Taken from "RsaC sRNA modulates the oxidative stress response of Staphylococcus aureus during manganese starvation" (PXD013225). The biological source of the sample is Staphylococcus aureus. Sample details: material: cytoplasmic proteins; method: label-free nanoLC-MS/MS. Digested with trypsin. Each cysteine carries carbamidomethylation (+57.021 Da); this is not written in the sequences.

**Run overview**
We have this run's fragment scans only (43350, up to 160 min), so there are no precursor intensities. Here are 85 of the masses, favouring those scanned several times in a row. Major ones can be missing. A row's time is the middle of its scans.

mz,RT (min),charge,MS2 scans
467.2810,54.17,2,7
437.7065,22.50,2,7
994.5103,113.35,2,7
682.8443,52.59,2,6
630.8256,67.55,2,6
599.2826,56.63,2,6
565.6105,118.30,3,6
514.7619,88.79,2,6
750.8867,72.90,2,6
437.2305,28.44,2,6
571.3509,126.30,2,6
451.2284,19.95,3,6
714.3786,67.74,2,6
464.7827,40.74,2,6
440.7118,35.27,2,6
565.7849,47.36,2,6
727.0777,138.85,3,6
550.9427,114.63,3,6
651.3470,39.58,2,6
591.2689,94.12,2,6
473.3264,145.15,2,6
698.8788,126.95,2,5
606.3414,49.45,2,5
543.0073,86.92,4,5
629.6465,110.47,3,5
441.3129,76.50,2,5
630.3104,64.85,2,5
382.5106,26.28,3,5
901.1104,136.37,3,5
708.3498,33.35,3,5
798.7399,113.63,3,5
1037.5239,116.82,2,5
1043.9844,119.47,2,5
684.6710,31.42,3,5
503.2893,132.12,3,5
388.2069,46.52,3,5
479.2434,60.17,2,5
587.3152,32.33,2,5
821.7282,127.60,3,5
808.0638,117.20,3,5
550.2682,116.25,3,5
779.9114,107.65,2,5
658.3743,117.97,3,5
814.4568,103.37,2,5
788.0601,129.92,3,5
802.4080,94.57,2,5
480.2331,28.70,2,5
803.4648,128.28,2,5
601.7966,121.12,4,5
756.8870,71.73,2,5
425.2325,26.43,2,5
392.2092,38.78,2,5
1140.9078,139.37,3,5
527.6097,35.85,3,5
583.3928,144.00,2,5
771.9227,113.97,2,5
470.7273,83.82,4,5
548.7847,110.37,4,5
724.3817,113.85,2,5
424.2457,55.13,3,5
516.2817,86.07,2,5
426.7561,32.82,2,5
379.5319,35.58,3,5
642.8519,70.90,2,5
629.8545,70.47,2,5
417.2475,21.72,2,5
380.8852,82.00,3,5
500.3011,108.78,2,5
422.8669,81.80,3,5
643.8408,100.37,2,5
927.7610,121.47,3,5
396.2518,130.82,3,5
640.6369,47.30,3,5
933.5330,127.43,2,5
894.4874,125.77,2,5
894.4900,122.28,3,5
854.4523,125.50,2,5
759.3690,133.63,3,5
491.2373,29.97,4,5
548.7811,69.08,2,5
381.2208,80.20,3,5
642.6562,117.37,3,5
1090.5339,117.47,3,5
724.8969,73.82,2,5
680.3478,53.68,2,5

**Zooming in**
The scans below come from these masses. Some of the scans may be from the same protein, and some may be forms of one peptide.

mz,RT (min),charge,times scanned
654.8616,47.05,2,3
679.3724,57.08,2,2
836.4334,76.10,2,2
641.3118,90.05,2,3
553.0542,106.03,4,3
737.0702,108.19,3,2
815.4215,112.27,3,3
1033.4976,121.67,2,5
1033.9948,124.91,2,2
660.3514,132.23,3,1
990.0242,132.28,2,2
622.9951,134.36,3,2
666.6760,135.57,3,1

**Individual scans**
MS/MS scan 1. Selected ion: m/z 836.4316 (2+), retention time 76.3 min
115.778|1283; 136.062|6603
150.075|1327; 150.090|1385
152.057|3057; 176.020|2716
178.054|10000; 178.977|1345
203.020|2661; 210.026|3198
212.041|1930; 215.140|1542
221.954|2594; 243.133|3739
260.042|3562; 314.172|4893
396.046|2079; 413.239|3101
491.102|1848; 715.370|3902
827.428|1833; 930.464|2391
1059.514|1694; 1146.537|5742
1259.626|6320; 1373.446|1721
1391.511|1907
Interpreted peaks:
- y11, 1259.626
- y10, 1146.537
- b3, 314.172
- y13^2+, 715.370
- b2, 243.133
- b4, 413.239
- y8, 930.464
- precursor-18^2+, 827.428
- y9, 1059.514
- a2, 215.140
Putative IDs:
1. IEAVLSEAERSPNEK, probability 90%

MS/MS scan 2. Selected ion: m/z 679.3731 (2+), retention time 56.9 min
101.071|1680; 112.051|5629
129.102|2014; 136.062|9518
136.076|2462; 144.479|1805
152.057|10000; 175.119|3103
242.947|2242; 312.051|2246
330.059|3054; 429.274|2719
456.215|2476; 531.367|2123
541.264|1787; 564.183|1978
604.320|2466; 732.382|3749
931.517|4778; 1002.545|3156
Interpreted peaks:
- y8, 931.517
- y6, 732.382
- y9, 1002.545
- y1, 175.119
- y5, 604.320
- a2, 129.102
- Imm-Q, 101.071
Putative IDs:
1. VGAQAAKQAVMQR, probability 90%

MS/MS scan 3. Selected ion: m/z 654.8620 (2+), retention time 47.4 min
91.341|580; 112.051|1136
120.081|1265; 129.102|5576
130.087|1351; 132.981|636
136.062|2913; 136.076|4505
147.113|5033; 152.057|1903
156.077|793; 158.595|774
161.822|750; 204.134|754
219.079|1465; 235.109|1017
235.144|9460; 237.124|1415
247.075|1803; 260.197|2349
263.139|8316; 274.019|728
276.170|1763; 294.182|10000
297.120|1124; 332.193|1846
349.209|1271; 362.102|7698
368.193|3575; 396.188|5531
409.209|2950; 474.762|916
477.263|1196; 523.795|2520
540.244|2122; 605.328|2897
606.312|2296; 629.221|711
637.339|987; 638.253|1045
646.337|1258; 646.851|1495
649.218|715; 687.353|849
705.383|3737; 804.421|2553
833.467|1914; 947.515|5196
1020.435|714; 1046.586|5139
Interpreted peaks:
- a2, 235.144
- b2, 263.139
- y1-18, 129.102
- y8, 947.515
- y9, 1046.586
- y1, 147.113
- Imm-Y, 136.076
- y6, 705.383
- y10^2+, 605.328
- y9^2+, 523.795
- y5, 606.312
- y7, 833.467
- y1-17, 130.087
- y3, 349.209
- y4, 477.263
Putative IDs:
1. VYVNKVEQTTK, probability 99%

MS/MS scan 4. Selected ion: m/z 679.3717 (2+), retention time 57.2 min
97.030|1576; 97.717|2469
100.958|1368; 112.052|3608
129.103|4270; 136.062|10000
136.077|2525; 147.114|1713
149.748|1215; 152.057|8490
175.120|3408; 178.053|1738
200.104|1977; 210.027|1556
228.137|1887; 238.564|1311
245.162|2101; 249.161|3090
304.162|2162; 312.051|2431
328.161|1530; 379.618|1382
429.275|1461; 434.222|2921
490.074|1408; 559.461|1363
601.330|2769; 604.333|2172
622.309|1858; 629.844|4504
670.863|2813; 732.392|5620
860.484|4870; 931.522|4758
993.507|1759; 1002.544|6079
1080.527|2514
The same precursor as scan 2 and at about the same time. Shared peaks include scan 2's y1, y5, y6, y8 and y9.
Interpreted peaks:
- y9, 1002.544
- y6, 732.392
- y7, 860.484
- y8, 931.522
- y12^2+, 629.844
- a2, 129.103
- y1, 175.120
- y3, 434.222
- precursor-17^2+, 670.863
- y11^2+, 601.330
- y5, 604.333
- internal AQ, 200.104
- b3, 228.137
Putative IDs:
1. VGAQAAKQAVMQR, probability 99%

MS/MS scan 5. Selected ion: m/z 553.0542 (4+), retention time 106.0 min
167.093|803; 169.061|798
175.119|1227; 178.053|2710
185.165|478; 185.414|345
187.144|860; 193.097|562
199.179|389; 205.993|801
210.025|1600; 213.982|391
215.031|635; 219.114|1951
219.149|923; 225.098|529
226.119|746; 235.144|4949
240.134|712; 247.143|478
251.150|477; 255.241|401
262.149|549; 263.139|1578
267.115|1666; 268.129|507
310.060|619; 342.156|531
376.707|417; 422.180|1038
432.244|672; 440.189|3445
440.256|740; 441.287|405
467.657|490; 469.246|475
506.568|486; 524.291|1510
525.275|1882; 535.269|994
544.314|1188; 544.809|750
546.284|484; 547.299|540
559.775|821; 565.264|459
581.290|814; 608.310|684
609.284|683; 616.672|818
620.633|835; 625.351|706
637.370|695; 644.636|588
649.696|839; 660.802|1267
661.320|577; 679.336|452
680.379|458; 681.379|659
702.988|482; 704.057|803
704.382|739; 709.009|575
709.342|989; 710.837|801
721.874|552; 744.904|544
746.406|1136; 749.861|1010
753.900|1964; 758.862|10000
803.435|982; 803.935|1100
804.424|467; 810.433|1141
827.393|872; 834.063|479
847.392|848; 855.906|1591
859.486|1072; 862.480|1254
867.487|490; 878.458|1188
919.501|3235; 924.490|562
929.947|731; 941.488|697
Interpreted peaks:
- a2, 235.144
- y8, 919.501
- y13^2+, 753.900
- b2, 263.139
- y4, 524.291
- y7, 862.480
- y1, 175.119
- y14^2+ isotope, 803.935
- y14^2+, 803.435
- y17^3+, 649.696
- y16^3+, 616.672
- y18^3+, 704.057
- y11^2+, 625.351
- y5, 637.370
- y2, 262.149
- y13-18^2+, 744.904
- y15^2+, 867.487
- y12-18^2+, 680.379
Putative IDs:
1. VYVNKVEQTTKGPQIYVSR, probability 99%

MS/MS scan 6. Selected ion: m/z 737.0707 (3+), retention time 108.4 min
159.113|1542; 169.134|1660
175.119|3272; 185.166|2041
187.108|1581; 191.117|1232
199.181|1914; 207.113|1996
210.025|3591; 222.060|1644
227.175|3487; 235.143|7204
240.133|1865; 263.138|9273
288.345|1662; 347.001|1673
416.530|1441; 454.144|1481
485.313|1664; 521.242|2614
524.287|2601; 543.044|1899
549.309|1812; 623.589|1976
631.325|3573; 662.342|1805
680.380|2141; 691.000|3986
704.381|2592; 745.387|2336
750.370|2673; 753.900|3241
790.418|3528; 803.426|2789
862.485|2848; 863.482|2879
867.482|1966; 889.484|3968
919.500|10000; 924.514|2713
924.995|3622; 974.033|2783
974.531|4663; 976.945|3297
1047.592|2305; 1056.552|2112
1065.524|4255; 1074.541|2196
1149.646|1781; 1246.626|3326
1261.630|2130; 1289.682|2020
Same neutral mass as scan 5, in a different charge state, but 2 min later. The peaks in common include scan 5's b2, y1, y4, y7, y8, y13^2+, y14^2+ and y15^2+.
Interpreted peaks:
- y8, 919.500
- b2, 263.138
- a2, 235.143
- b17^2+, 974.531
- b16^2+, 924.995
- y1, 175.119
- y13^2+, 753.900
- y7 isotope, 863.482
- y7, 862.485
- y14^2+, 803.426
- y17^2+, 974.033
- y16^2+, 924.514
- y4, 524.287
- y13-17^2+, 745.387
- y9, 1047.592
- y12-18^2+, 680.380
- y15^2+, 867.482
- internal VS, 187.108
- internal VS-28, 159.113
Putative IDs:
1. VYVNKVEQTTKGPQIYVSR, probability 99%

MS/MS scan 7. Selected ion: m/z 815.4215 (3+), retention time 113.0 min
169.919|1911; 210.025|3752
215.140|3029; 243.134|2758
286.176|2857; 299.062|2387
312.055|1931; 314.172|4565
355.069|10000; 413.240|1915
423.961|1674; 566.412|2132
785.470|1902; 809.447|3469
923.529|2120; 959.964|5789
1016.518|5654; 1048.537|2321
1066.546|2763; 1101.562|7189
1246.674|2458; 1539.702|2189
Against scan 1, this peptide measures about 772.39 Da heavier. The peaks in common include scan 1's b2, b3 and b4. Shifted by that mass, divided by the ion's charge: scan 1's y13^2+ to 1101.562 (y19^2+ here).
Interpreted peaks:
- y19^2+, 1101.562
- y16^2+, 959.964
- y17^2+, 1016.518
- b3, 314.172
- a2, 215.140
- a3, 286.176
- b2, 243.134
- y8, 1048.537
- b4, 413.240
Putative IDs:
1. IEAVLSEAERSPNEKYIPNER, probability 90%

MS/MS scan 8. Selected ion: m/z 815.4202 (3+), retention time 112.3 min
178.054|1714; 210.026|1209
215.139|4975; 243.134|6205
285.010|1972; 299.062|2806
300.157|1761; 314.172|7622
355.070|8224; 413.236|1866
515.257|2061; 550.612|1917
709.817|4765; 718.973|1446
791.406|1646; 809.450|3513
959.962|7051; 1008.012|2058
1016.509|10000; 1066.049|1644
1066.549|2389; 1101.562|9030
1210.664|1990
The same precursor as scan 7. The peaks in common include scan 7's b2, b3, b4, y16^2+, y17^2+ and y19^2+.
Interpreted peaks:
- y17^2+, 1016.509
- y19^2+, 1101.562
- b3, 314.172
- y16^2+, 959.962
- b2, 243.134
- a2, 215.139
- y18^2+ isotope, 1066.549
- y4, 515.257
- b4, 413.236
- internal EAV, 300.157
- y6, 791.406
- y18^2+, 1066.049
Putative IDs:
1. IEAVLSEAERSPNEKYIPNER, probability 90%

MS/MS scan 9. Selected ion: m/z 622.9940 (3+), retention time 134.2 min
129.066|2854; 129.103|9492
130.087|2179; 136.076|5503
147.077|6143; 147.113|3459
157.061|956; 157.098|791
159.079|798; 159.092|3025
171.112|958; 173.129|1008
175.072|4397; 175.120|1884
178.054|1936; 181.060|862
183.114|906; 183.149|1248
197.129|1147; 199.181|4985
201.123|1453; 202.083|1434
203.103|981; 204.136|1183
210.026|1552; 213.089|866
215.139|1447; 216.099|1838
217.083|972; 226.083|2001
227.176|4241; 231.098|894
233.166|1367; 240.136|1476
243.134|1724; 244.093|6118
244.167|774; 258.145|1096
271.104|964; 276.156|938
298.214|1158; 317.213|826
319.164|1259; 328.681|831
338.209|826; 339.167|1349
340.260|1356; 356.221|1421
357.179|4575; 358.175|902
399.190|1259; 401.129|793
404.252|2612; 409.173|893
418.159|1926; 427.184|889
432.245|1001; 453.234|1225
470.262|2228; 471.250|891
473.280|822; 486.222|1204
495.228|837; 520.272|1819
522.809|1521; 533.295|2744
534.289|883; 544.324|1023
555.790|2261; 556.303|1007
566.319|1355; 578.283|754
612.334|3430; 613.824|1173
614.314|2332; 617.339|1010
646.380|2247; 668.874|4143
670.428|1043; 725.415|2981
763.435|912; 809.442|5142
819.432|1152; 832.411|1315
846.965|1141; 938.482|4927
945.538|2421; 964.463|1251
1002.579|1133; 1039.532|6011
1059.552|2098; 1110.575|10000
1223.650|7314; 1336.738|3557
Interpreted peaks:
- y9, 1110.575
- y1-18, 129.103
- y10, 1223.650
- a2, 147.077
- internal NE, 244.093
- y8, 1039.532
- Imm-Y, 136.076
- y6, 809.442
- internal LL-28, 199.181
- y7, 938.482
- internal NEL, 357.179
- b2, 175.072
- internal LL, 227.176
- y11^2+, 668.874
- y11, 1336.738
- y1, 147.113
- y10^2+, 612.334
- y12^2+, 725.415
- y4, 533.295
- y3, 404.252
- y9^2+, 555.790
- y5, 646.380
- internal NELL, 470.262
- y1-17, 130.087
- internal NE-18, 226.083
- b4, 418.159
- internal NE-28, 216.099
- y8^2+, 520.272
- internal EL, 243.134
- internal EL-28, 215.139
- internal SN, 202.083
- internal ELL, 356.221
- internal LLL, 340.260
- internal NEL-18, 339.167
- internal LLA, 298.214
- y14^2+, 846.965
- y2-18, 258.145
- internal TE-28, 203.103
- b3-18, 271.104
- b2-18, 157.061
- y2, 276.156
- internal TE, 231.098
- internal TE-18, 213.089
- internal ELL-18, 338.209
- b4-17, 401.129
Putative IDs:
1. SSNELLLATEYLEKEK, probability 99%

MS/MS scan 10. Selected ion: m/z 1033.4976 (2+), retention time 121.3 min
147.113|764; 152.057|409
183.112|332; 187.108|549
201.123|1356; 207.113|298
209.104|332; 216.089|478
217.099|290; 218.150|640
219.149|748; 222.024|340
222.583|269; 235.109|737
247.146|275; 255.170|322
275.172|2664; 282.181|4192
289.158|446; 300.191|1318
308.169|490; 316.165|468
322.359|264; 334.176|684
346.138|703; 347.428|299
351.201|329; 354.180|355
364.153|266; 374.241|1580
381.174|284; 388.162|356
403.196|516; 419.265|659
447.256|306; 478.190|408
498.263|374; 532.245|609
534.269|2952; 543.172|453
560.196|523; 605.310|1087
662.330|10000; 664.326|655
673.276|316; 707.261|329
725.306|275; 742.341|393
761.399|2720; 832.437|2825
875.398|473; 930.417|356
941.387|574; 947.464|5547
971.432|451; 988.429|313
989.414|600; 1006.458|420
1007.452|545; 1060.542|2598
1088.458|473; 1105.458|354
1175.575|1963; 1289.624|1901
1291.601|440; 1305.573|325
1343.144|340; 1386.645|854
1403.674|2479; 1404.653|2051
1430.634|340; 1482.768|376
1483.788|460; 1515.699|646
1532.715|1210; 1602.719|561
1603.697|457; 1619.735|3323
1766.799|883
Interpreted peaks:
- y7, 662.330
- y10, 947.464
- b3-18, 282.181
- y16, 1619.735
- y5, 534.269
- y9, 832.437
- y8, 761.399
- y3, 275.172
- y11, 1060.542
- y14, 1403.674
- b13, 1404.653
- y12, 1175.575
- y13, 1289.624
- y4, 374.241
- b2, 201.123
- b3, 300.191
- b15, 1532.715
- y6, 605.310
- y17, 1766.799
- b13-18, 1386.645
- y1, 147.113
- internal VF-28, 219.149
- internal FS, 235.109
- internal FSE-18, 346.138
- internal SVF, 334.176
- a4, 419.265
- b15-17, 1515.699
- y2, 218.150
- b9-17, 989.414
- y16-17, 1602.719
- internal SV, 187.108
- y17-17^2+, 875.398
- internal SVF-18, 316.165
- b9, 1006.458
- b2-18, 183.112
- b9-18, 988.429
- b4, 447.256
- internal FS-28, 207.113
- internal FS-18, 217.099
- internal VF, 247.146
- internal FSE, 364.153
Putative IDs:
1. ISVFSENNDIDAVGACVGAK, probability 99%

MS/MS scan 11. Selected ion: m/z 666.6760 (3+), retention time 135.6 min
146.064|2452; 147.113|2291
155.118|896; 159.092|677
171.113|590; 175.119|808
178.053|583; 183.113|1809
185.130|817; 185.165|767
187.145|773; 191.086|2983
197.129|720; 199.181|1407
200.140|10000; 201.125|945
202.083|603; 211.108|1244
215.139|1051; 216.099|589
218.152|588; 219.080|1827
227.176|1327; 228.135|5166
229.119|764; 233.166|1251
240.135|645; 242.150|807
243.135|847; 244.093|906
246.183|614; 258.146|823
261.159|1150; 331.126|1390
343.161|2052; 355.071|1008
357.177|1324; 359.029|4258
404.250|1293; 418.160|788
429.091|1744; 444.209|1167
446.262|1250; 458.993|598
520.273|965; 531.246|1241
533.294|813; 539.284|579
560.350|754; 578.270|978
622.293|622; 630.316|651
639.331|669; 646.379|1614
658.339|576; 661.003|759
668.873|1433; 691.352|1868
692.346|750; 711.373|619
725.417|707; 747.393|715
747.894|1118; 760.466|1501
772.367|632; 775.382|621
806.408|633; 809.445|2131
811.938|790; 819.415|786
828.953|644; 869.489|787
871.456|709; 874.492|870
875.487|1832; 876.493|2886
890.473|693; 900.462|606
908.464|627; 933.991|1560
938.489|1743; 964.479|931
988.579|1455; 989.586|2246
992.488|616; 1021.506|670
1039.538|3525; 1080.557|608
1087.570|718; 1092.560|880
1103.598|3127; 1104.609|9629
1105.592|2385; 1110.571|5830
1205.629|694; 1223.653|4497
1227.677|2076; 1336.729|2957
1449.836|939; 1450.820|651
Against scan 9, this peptide measures about 131.05 Da heavier. Recurring here: that scan's y7, y8, y8^2+, y9, y10, y11, y11^2+ and y12^2+.
Interpreted peaks:
- y9, 1110.571
- y10, 1223.653
- y8, 1039.538
- a2, 191.086
- y11, 1336.729
- y1, 147.113
- y6, 809.445
- b2, 219.080
- y7, 938.489
- y5, 646.379
- y16^2+, 933.991
- y11^2+, 668.873
- internal SNE, 331.126
- internal NEL, 357.177
- y3, 404.250
- internal SNEL, 444.209
- y8^2+, 520.273
- y12, 1449.836
- y9-18, 1092.560
- y2-18, 258.146
- y4, 533.294
- internal SSNE, 418.160
- precursor-17^3+, 661.003
- y12^2+, 725.417
- y15^2+, 890.473
Putative IDs:
1. MSSNELLLATEYLEKEK, probability 99%

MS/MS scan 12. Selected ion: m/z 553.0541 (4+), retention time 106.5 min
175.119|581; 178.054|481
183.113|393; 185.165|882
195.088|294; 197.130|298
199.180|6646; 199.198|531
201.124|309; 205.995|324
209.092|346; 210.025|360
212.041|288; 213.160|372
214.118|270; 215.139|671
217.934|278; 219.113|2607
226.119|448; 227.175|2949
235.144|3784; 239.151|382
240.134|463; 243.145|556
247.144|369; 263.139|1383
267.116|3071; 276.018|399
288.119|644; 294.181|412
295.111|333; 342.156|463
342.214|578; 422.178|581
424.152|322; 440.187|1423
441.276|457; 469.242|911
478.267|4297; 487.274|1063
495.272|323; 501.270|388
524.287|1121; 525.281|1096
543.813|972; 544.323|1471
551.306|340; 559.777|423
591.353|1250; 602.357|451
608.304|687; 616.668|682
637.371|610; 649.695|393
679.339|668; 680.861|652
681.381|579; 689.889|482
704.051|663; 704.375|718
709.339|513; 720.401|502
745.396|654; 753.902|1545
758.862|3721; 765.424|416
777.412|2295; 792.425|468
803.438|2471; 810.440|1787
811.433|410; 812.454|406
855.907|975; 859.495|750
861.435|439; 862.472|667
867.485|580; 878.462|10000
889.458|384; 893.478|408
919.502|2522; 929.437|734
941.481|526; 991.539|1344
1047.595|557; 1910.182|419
Same precursor as scan 5 and at about the same time. Shared peaks include that scan's y7, y8, y13^2+, y14^2+, y15^2+, y16^3+, y17^3+ and y18^3+.
Interpreted peaks:
- a2, 235.144
- y8, 919.502
- y14^2+, 803.438
- y13^2+, 753.902
- b2, 263.139
- y4, 524.287
- y16^3+, 616.668
- y7, 862.472
- y18^3+, 704.051
- y13-17^2+, 745.396
- y12-17^2+, 680.861
- y5, 637.371
- y1, 175.119
- y15^2+, 867.485
- internal VNK, 342.214
- y9, 1047.595
- y6, 765.424
- y17^3+, 649.695
Putative IDs:
1. VYVNKVEQTTKGPQIYVSR, probability 99%

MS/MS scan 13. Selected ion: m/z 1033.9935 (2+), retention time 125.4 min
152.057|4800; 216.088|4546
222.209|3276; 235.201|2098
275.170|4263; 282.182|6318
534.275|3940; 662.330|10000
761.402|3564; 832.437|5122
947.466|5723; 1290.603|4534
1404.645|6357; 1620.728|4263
Against scan 10, the neutral mass is about 0.99 Da heavier. The peaks in common include that scan's y3, y5, y7, y8, y9 and y10. Shifted by that mass: that scan's y13 to 1290.603, y14 to 1404.645, y16 to 1620.728.
Interpreted peaks:
- y7, 662.330
- y14, 1404.645
- b3-18, 282.182
- y10, 947.466
- y9, 832.437
- y13, 1290.603
- y3, 275.170
- y16, 1620.728
- y5, 534.275
- y8, 761.402
Putative IDs:
1. ISVFSENN(+0.98)DIDAVGACVGAK, probability 80%
2. ISVFSEN(+0.98)NDIDAVGACVGAK, probability 5%
3. something unlisted, probability 15%
The peaks do not settle the modification site.

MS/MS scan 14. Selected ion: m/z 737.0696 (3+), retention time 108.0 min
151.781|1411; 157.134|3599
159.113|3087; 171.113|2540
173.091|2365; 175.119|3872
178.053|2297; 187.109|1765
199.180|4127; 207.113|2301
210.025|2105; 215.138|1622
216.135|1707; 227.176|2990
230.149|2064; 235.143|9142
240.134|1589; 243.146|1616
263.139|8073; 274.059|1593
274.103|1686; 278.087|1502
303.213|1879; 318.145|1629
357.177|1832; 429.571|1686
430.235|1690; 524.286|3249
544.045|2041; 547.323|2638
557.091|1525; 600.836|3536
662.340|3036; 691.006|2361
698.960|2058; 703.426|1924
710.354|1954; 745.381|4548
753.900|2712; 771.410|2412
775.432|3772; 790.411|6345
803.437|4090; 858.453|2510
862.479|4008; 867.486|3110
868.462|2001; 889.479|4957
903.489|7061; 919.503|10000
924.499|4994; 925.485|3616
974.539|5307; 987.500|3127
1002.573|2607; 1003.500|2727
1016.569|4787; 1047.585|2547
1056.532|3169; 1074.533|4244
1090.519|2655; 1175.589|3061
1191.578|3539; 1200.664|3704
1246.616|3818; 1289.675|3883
Same neutral mass as scan 12, in a different charge state, but 2 min later. Shared peaks include scan 12's y1, y4, y7, y8, y9, y13^2+, y14^2+ and y15^2+.
Interpreted peaks:
- y8, 919.503
- a2, 235.143
- b2, 263.139
- b17^2+, 974.539
- y16^2+, 924.499
- y13-17^2+, 745.381
- y14^2+, 803.437
- y7, 862.479
- y1, 175.119
- y4, 524.286
- y15^2+, 867.486
- y13^2+, 753.900
- y9, 1047.585
- b6, 703.426
- internal VEQ, 357.177
Putative IDs:
1. VYVNKVEQTTKGPQIYVSR, probability 99%
Looks chimeric with: AISDALQIDSATIR, 2+, precursor 737.40. Ions: y5 547.323, y7 775.432, y8 903.489, y9 1016.569, y12 1289.675

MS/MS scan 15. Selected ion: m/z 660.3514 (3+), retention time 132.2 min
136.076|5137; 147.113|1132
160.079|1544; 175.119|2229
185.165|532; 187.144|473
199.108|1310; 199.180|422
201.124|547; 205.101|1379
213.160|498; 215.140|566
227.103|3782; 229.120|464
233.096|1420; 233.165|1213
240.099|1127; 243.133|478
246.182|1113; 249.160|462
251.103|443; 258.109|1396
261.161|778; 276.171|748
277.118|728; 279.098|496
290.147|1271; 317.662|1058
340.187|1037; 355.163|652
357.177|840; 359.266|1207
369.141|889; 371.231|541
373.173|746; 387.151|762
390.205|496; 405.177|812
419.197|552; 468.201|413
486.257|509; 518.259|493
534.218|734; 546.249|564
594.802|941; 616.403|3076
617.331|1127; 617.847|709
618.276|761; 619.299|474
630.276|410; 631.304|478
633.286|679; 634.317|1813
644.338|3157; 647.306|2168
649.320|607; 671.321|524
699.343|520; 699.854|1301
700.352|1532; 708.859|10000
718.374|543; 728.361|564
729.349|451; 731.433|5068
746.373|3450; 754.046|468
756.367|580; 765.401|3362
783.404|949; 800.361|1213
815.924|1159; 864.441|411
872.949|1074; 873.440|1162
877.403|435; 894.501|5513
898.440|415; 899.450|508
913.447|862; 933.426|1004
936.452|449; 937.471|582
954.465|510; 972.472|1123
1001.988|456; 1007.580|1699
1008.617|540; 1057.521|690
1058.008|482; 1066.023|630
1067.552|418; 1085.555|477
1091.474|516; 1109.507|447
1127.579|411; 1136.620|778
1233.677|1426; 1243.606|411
Interpreted peaks:
- y8, 894.501
- Imm-Y, 136.076
- y7, 731.433
- b6, 746.373
- y6, 616.403
- b5, 647.306
- y9, 1007.580
- y11, 1233.677
- a2, 233.165
- y3, 359.266
- y1, 147.113
- b8, 972.472
- y2, 246.182
- internal PEI, 340.187
- internal EQE-18, 369.141
- internal QEV, 357.177
- internal FEQ, 405.177
- y10, 1136.620
- b2, 261.161
- internal EQE, 387.151
- internal PEIYD, 618.276
- internal DGTV, 373.173
- internal FEQE, 534.218
- b6-18, 728.361
- a6, 718.374
- internal GTVI, 371.231
- b8-18, 954.465
- b3, 390.205
- b4, 518.259
- b9, 1085.555
- b6-17, 729.349
- b9-18, 1067.552
- b5-17, 630.276
Putative IDs:
1. LFEQEVPEIYDGTVIVK, probability 99%

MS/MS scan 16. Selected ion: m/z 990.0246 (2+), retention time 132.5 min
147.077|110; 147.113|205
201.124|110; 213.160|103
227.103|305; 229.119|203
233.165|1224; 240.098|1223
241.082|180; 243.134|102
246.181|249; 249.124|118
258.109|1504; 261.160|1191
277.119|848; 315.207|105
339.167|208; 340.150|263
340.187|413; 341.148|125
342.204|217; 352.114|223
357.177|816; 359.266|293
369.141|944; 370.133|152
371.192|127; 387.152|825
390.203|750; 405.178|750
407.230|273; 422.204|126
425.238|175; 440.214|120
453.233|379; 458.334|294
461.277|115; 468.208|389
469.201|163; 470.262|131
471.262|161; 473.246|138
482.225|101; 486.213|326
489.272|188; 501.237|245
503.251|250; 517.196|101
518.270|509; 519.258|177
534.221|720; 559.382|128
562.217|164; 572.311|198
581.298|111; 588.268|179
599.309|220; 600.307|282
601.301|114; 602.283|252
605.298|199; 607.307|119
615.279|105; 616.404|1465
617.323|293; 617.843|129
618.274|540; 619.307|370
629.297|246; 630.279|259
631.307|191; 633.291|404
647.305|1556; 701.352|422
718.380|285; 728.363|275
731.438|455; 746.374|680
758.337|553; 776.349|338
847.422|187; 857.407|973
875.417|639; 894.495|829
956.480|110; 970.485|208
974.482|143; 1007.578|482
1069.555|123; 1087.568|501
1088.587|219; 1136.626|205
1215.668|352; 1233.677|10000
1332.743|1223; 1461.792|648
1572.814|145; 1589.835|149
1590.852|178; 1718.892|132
The same neutral mass as scan 15, in a different charge state and at about the same time. The peaks in common include that scan's y2, y3, y6, y7, y8, y9, y10 and y11.
Interpreted peaks:
- y11, 1233.677
- b5, 647.305
- internal EQ, 258.109
- y6, 616.404
- a2, 233.165
- internal EQ-18, 240.098
- y12, 1332.743
- b2, 261.160
- internal EQE-18, 369.141
- internal FE, 277.119
- y8, 894.495
- internal EQE, 387.152
- internal QEV, 357.177
- b3, 390.203
- internal FEQ, 405.178
- internal FEQE, 534.221
- b6, 746.374
- y13, 1461.792
- y9, 1007.578
- y7, 731.438
- internal PEI, 340.187
- a5, 619.307
- y11-18, 1215.668
- internal PE, 227.103
- y4, 458.334
- y3, 359.266
- a6, 718.380
- b6-18, 728.363
- b5-17, 630.279
- internal PEIY, 503.251
- y2, 246.181
- b5-18, 629.297
- b4-17, 501.237
- internal QEV-18, 339.167
- y1, 147.113
- y10, 1136.626
- internal EV, 229.119
- y14, 1589.835
- y14-17, 1572.814
- y15, 1718.892
- y5, 559.382
- internal FE-28, 249.124
- internal TV, 201.124
- internal VI, 213.160
- internal EI, 243.134
Putative IDs:
1. LFEQEVPEIYDGTVIVK, probability 99%

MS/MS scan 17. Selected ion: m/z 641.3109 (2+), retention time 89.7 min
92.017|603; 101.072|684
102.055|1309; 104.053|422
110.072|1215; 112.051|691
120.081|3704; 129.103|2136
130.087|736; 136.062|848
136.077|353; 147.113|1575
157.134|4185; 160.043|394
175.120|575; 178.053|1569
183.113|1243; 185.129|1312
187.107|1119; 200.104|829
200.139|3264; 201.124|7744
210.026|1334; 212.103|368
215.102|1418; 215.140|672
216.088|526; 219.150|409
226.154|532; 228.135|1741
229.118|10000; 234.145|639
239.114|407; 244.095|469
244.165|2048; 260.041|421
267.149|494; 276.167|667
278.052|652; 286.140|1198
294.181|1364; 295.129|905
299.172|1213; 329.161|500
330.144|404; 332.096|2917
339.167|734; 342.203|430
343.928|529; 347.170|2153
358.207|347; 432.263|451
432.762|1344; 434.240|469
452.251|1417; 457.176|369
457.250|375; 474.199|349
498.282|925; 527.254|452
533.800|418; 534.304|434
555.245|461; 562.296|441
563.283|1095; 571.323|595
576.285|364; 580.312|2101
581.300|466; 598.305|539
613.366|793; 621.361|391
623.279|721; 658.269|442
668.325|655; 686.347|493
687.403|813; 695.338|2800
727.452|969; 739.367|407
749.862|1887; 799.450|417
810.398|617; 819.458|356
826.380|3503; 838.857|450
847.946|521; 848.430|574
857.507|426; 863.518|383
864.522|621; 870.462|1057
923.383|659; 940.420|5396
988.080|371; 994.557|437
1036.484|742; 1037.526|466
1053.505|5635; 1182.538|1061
Interpreted peaks:
- b2, 229.118
- a2, 201.124
- y9, 1053.505
- y8, 940.420
- Imm-F, 120.081
- y7, 826.380
- internal LN-28, 200.139
- y6, 695.338
- y1-18, 129.103
- y5, 580.312
- internal LN, 228.135
- y1, 147.113
- y4, 452.251
- y2, 294.181
- Imm-E, 102.055
- y5-17, 563.283
- y10, 1182.538
- y9-17, 1036.484
- y1-17, 130.087
- y6-18^2+, 339.167
- Imm-Q, 101.072
- internal DQ, 244.095
- y4-18, 434.240
- y9^2+, 527.254
- y5-18, 562.296
- b3, 342.203
- Imm-M, 104.053
- internal LNMD, 474.199
Putative IDs:
1. VELNMDQGTFK, probability 99%
Looks chimeric with: DVAMHIAAINPK, 2+, precursor 640.35. Ions: b2 215.102, y2 244.165, b3 286.140, y3 358.207, y6 613.366, y9 994.557

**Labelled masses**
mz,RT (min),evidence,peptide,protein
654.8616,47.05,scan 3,VYVNKVEQTTK,nusA
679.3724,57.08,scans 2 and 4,VGAQAAKQAVMQR,nusA
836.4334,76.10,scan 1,IEAVLSEAERSPNEK,nusA
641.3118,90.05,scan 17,VELNMDQGTFK,nusA
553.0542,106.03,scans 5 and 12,VYVNKVEQTTKGPQIYVSR,nusA
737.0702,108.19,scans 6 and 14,VYVNKVEQTTKGPQIYVSR,nusA
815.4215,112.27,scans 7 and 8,IEAVLSEAERSPNEKYIPNER,nusA
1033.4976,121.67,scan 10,ISVFSENNDIDAVGACVGAK,nusA
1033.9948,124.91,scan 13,ISVFSENN(+0.98)DIDAVGACVGAK (site uncertain),nusA
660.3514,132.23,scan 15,LFEQEVPEIYDGTVIVK,nusA
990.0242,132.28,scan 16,LFEQEVPEIYDGTVIVK,nusA
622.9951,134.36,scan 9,SSNELLLATEYLEKEK,nusA
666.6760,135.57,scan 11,MSSNELLLATEYLEKEK,nusA

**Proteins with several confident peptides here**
- Scans 1, 2, 3, 4, 5, 6, 7, 8, 9, 10, 11, 12, 13, 14, 15, 16 and 17: 10 peptides of Transcription termination/antitermination protein NusA (nusA, A0A0H3JRC8). These scans cover residues 1-17, 48-58, 106-118, 158-178, 181-199, 208-224 and 236-255 of its 391 residues.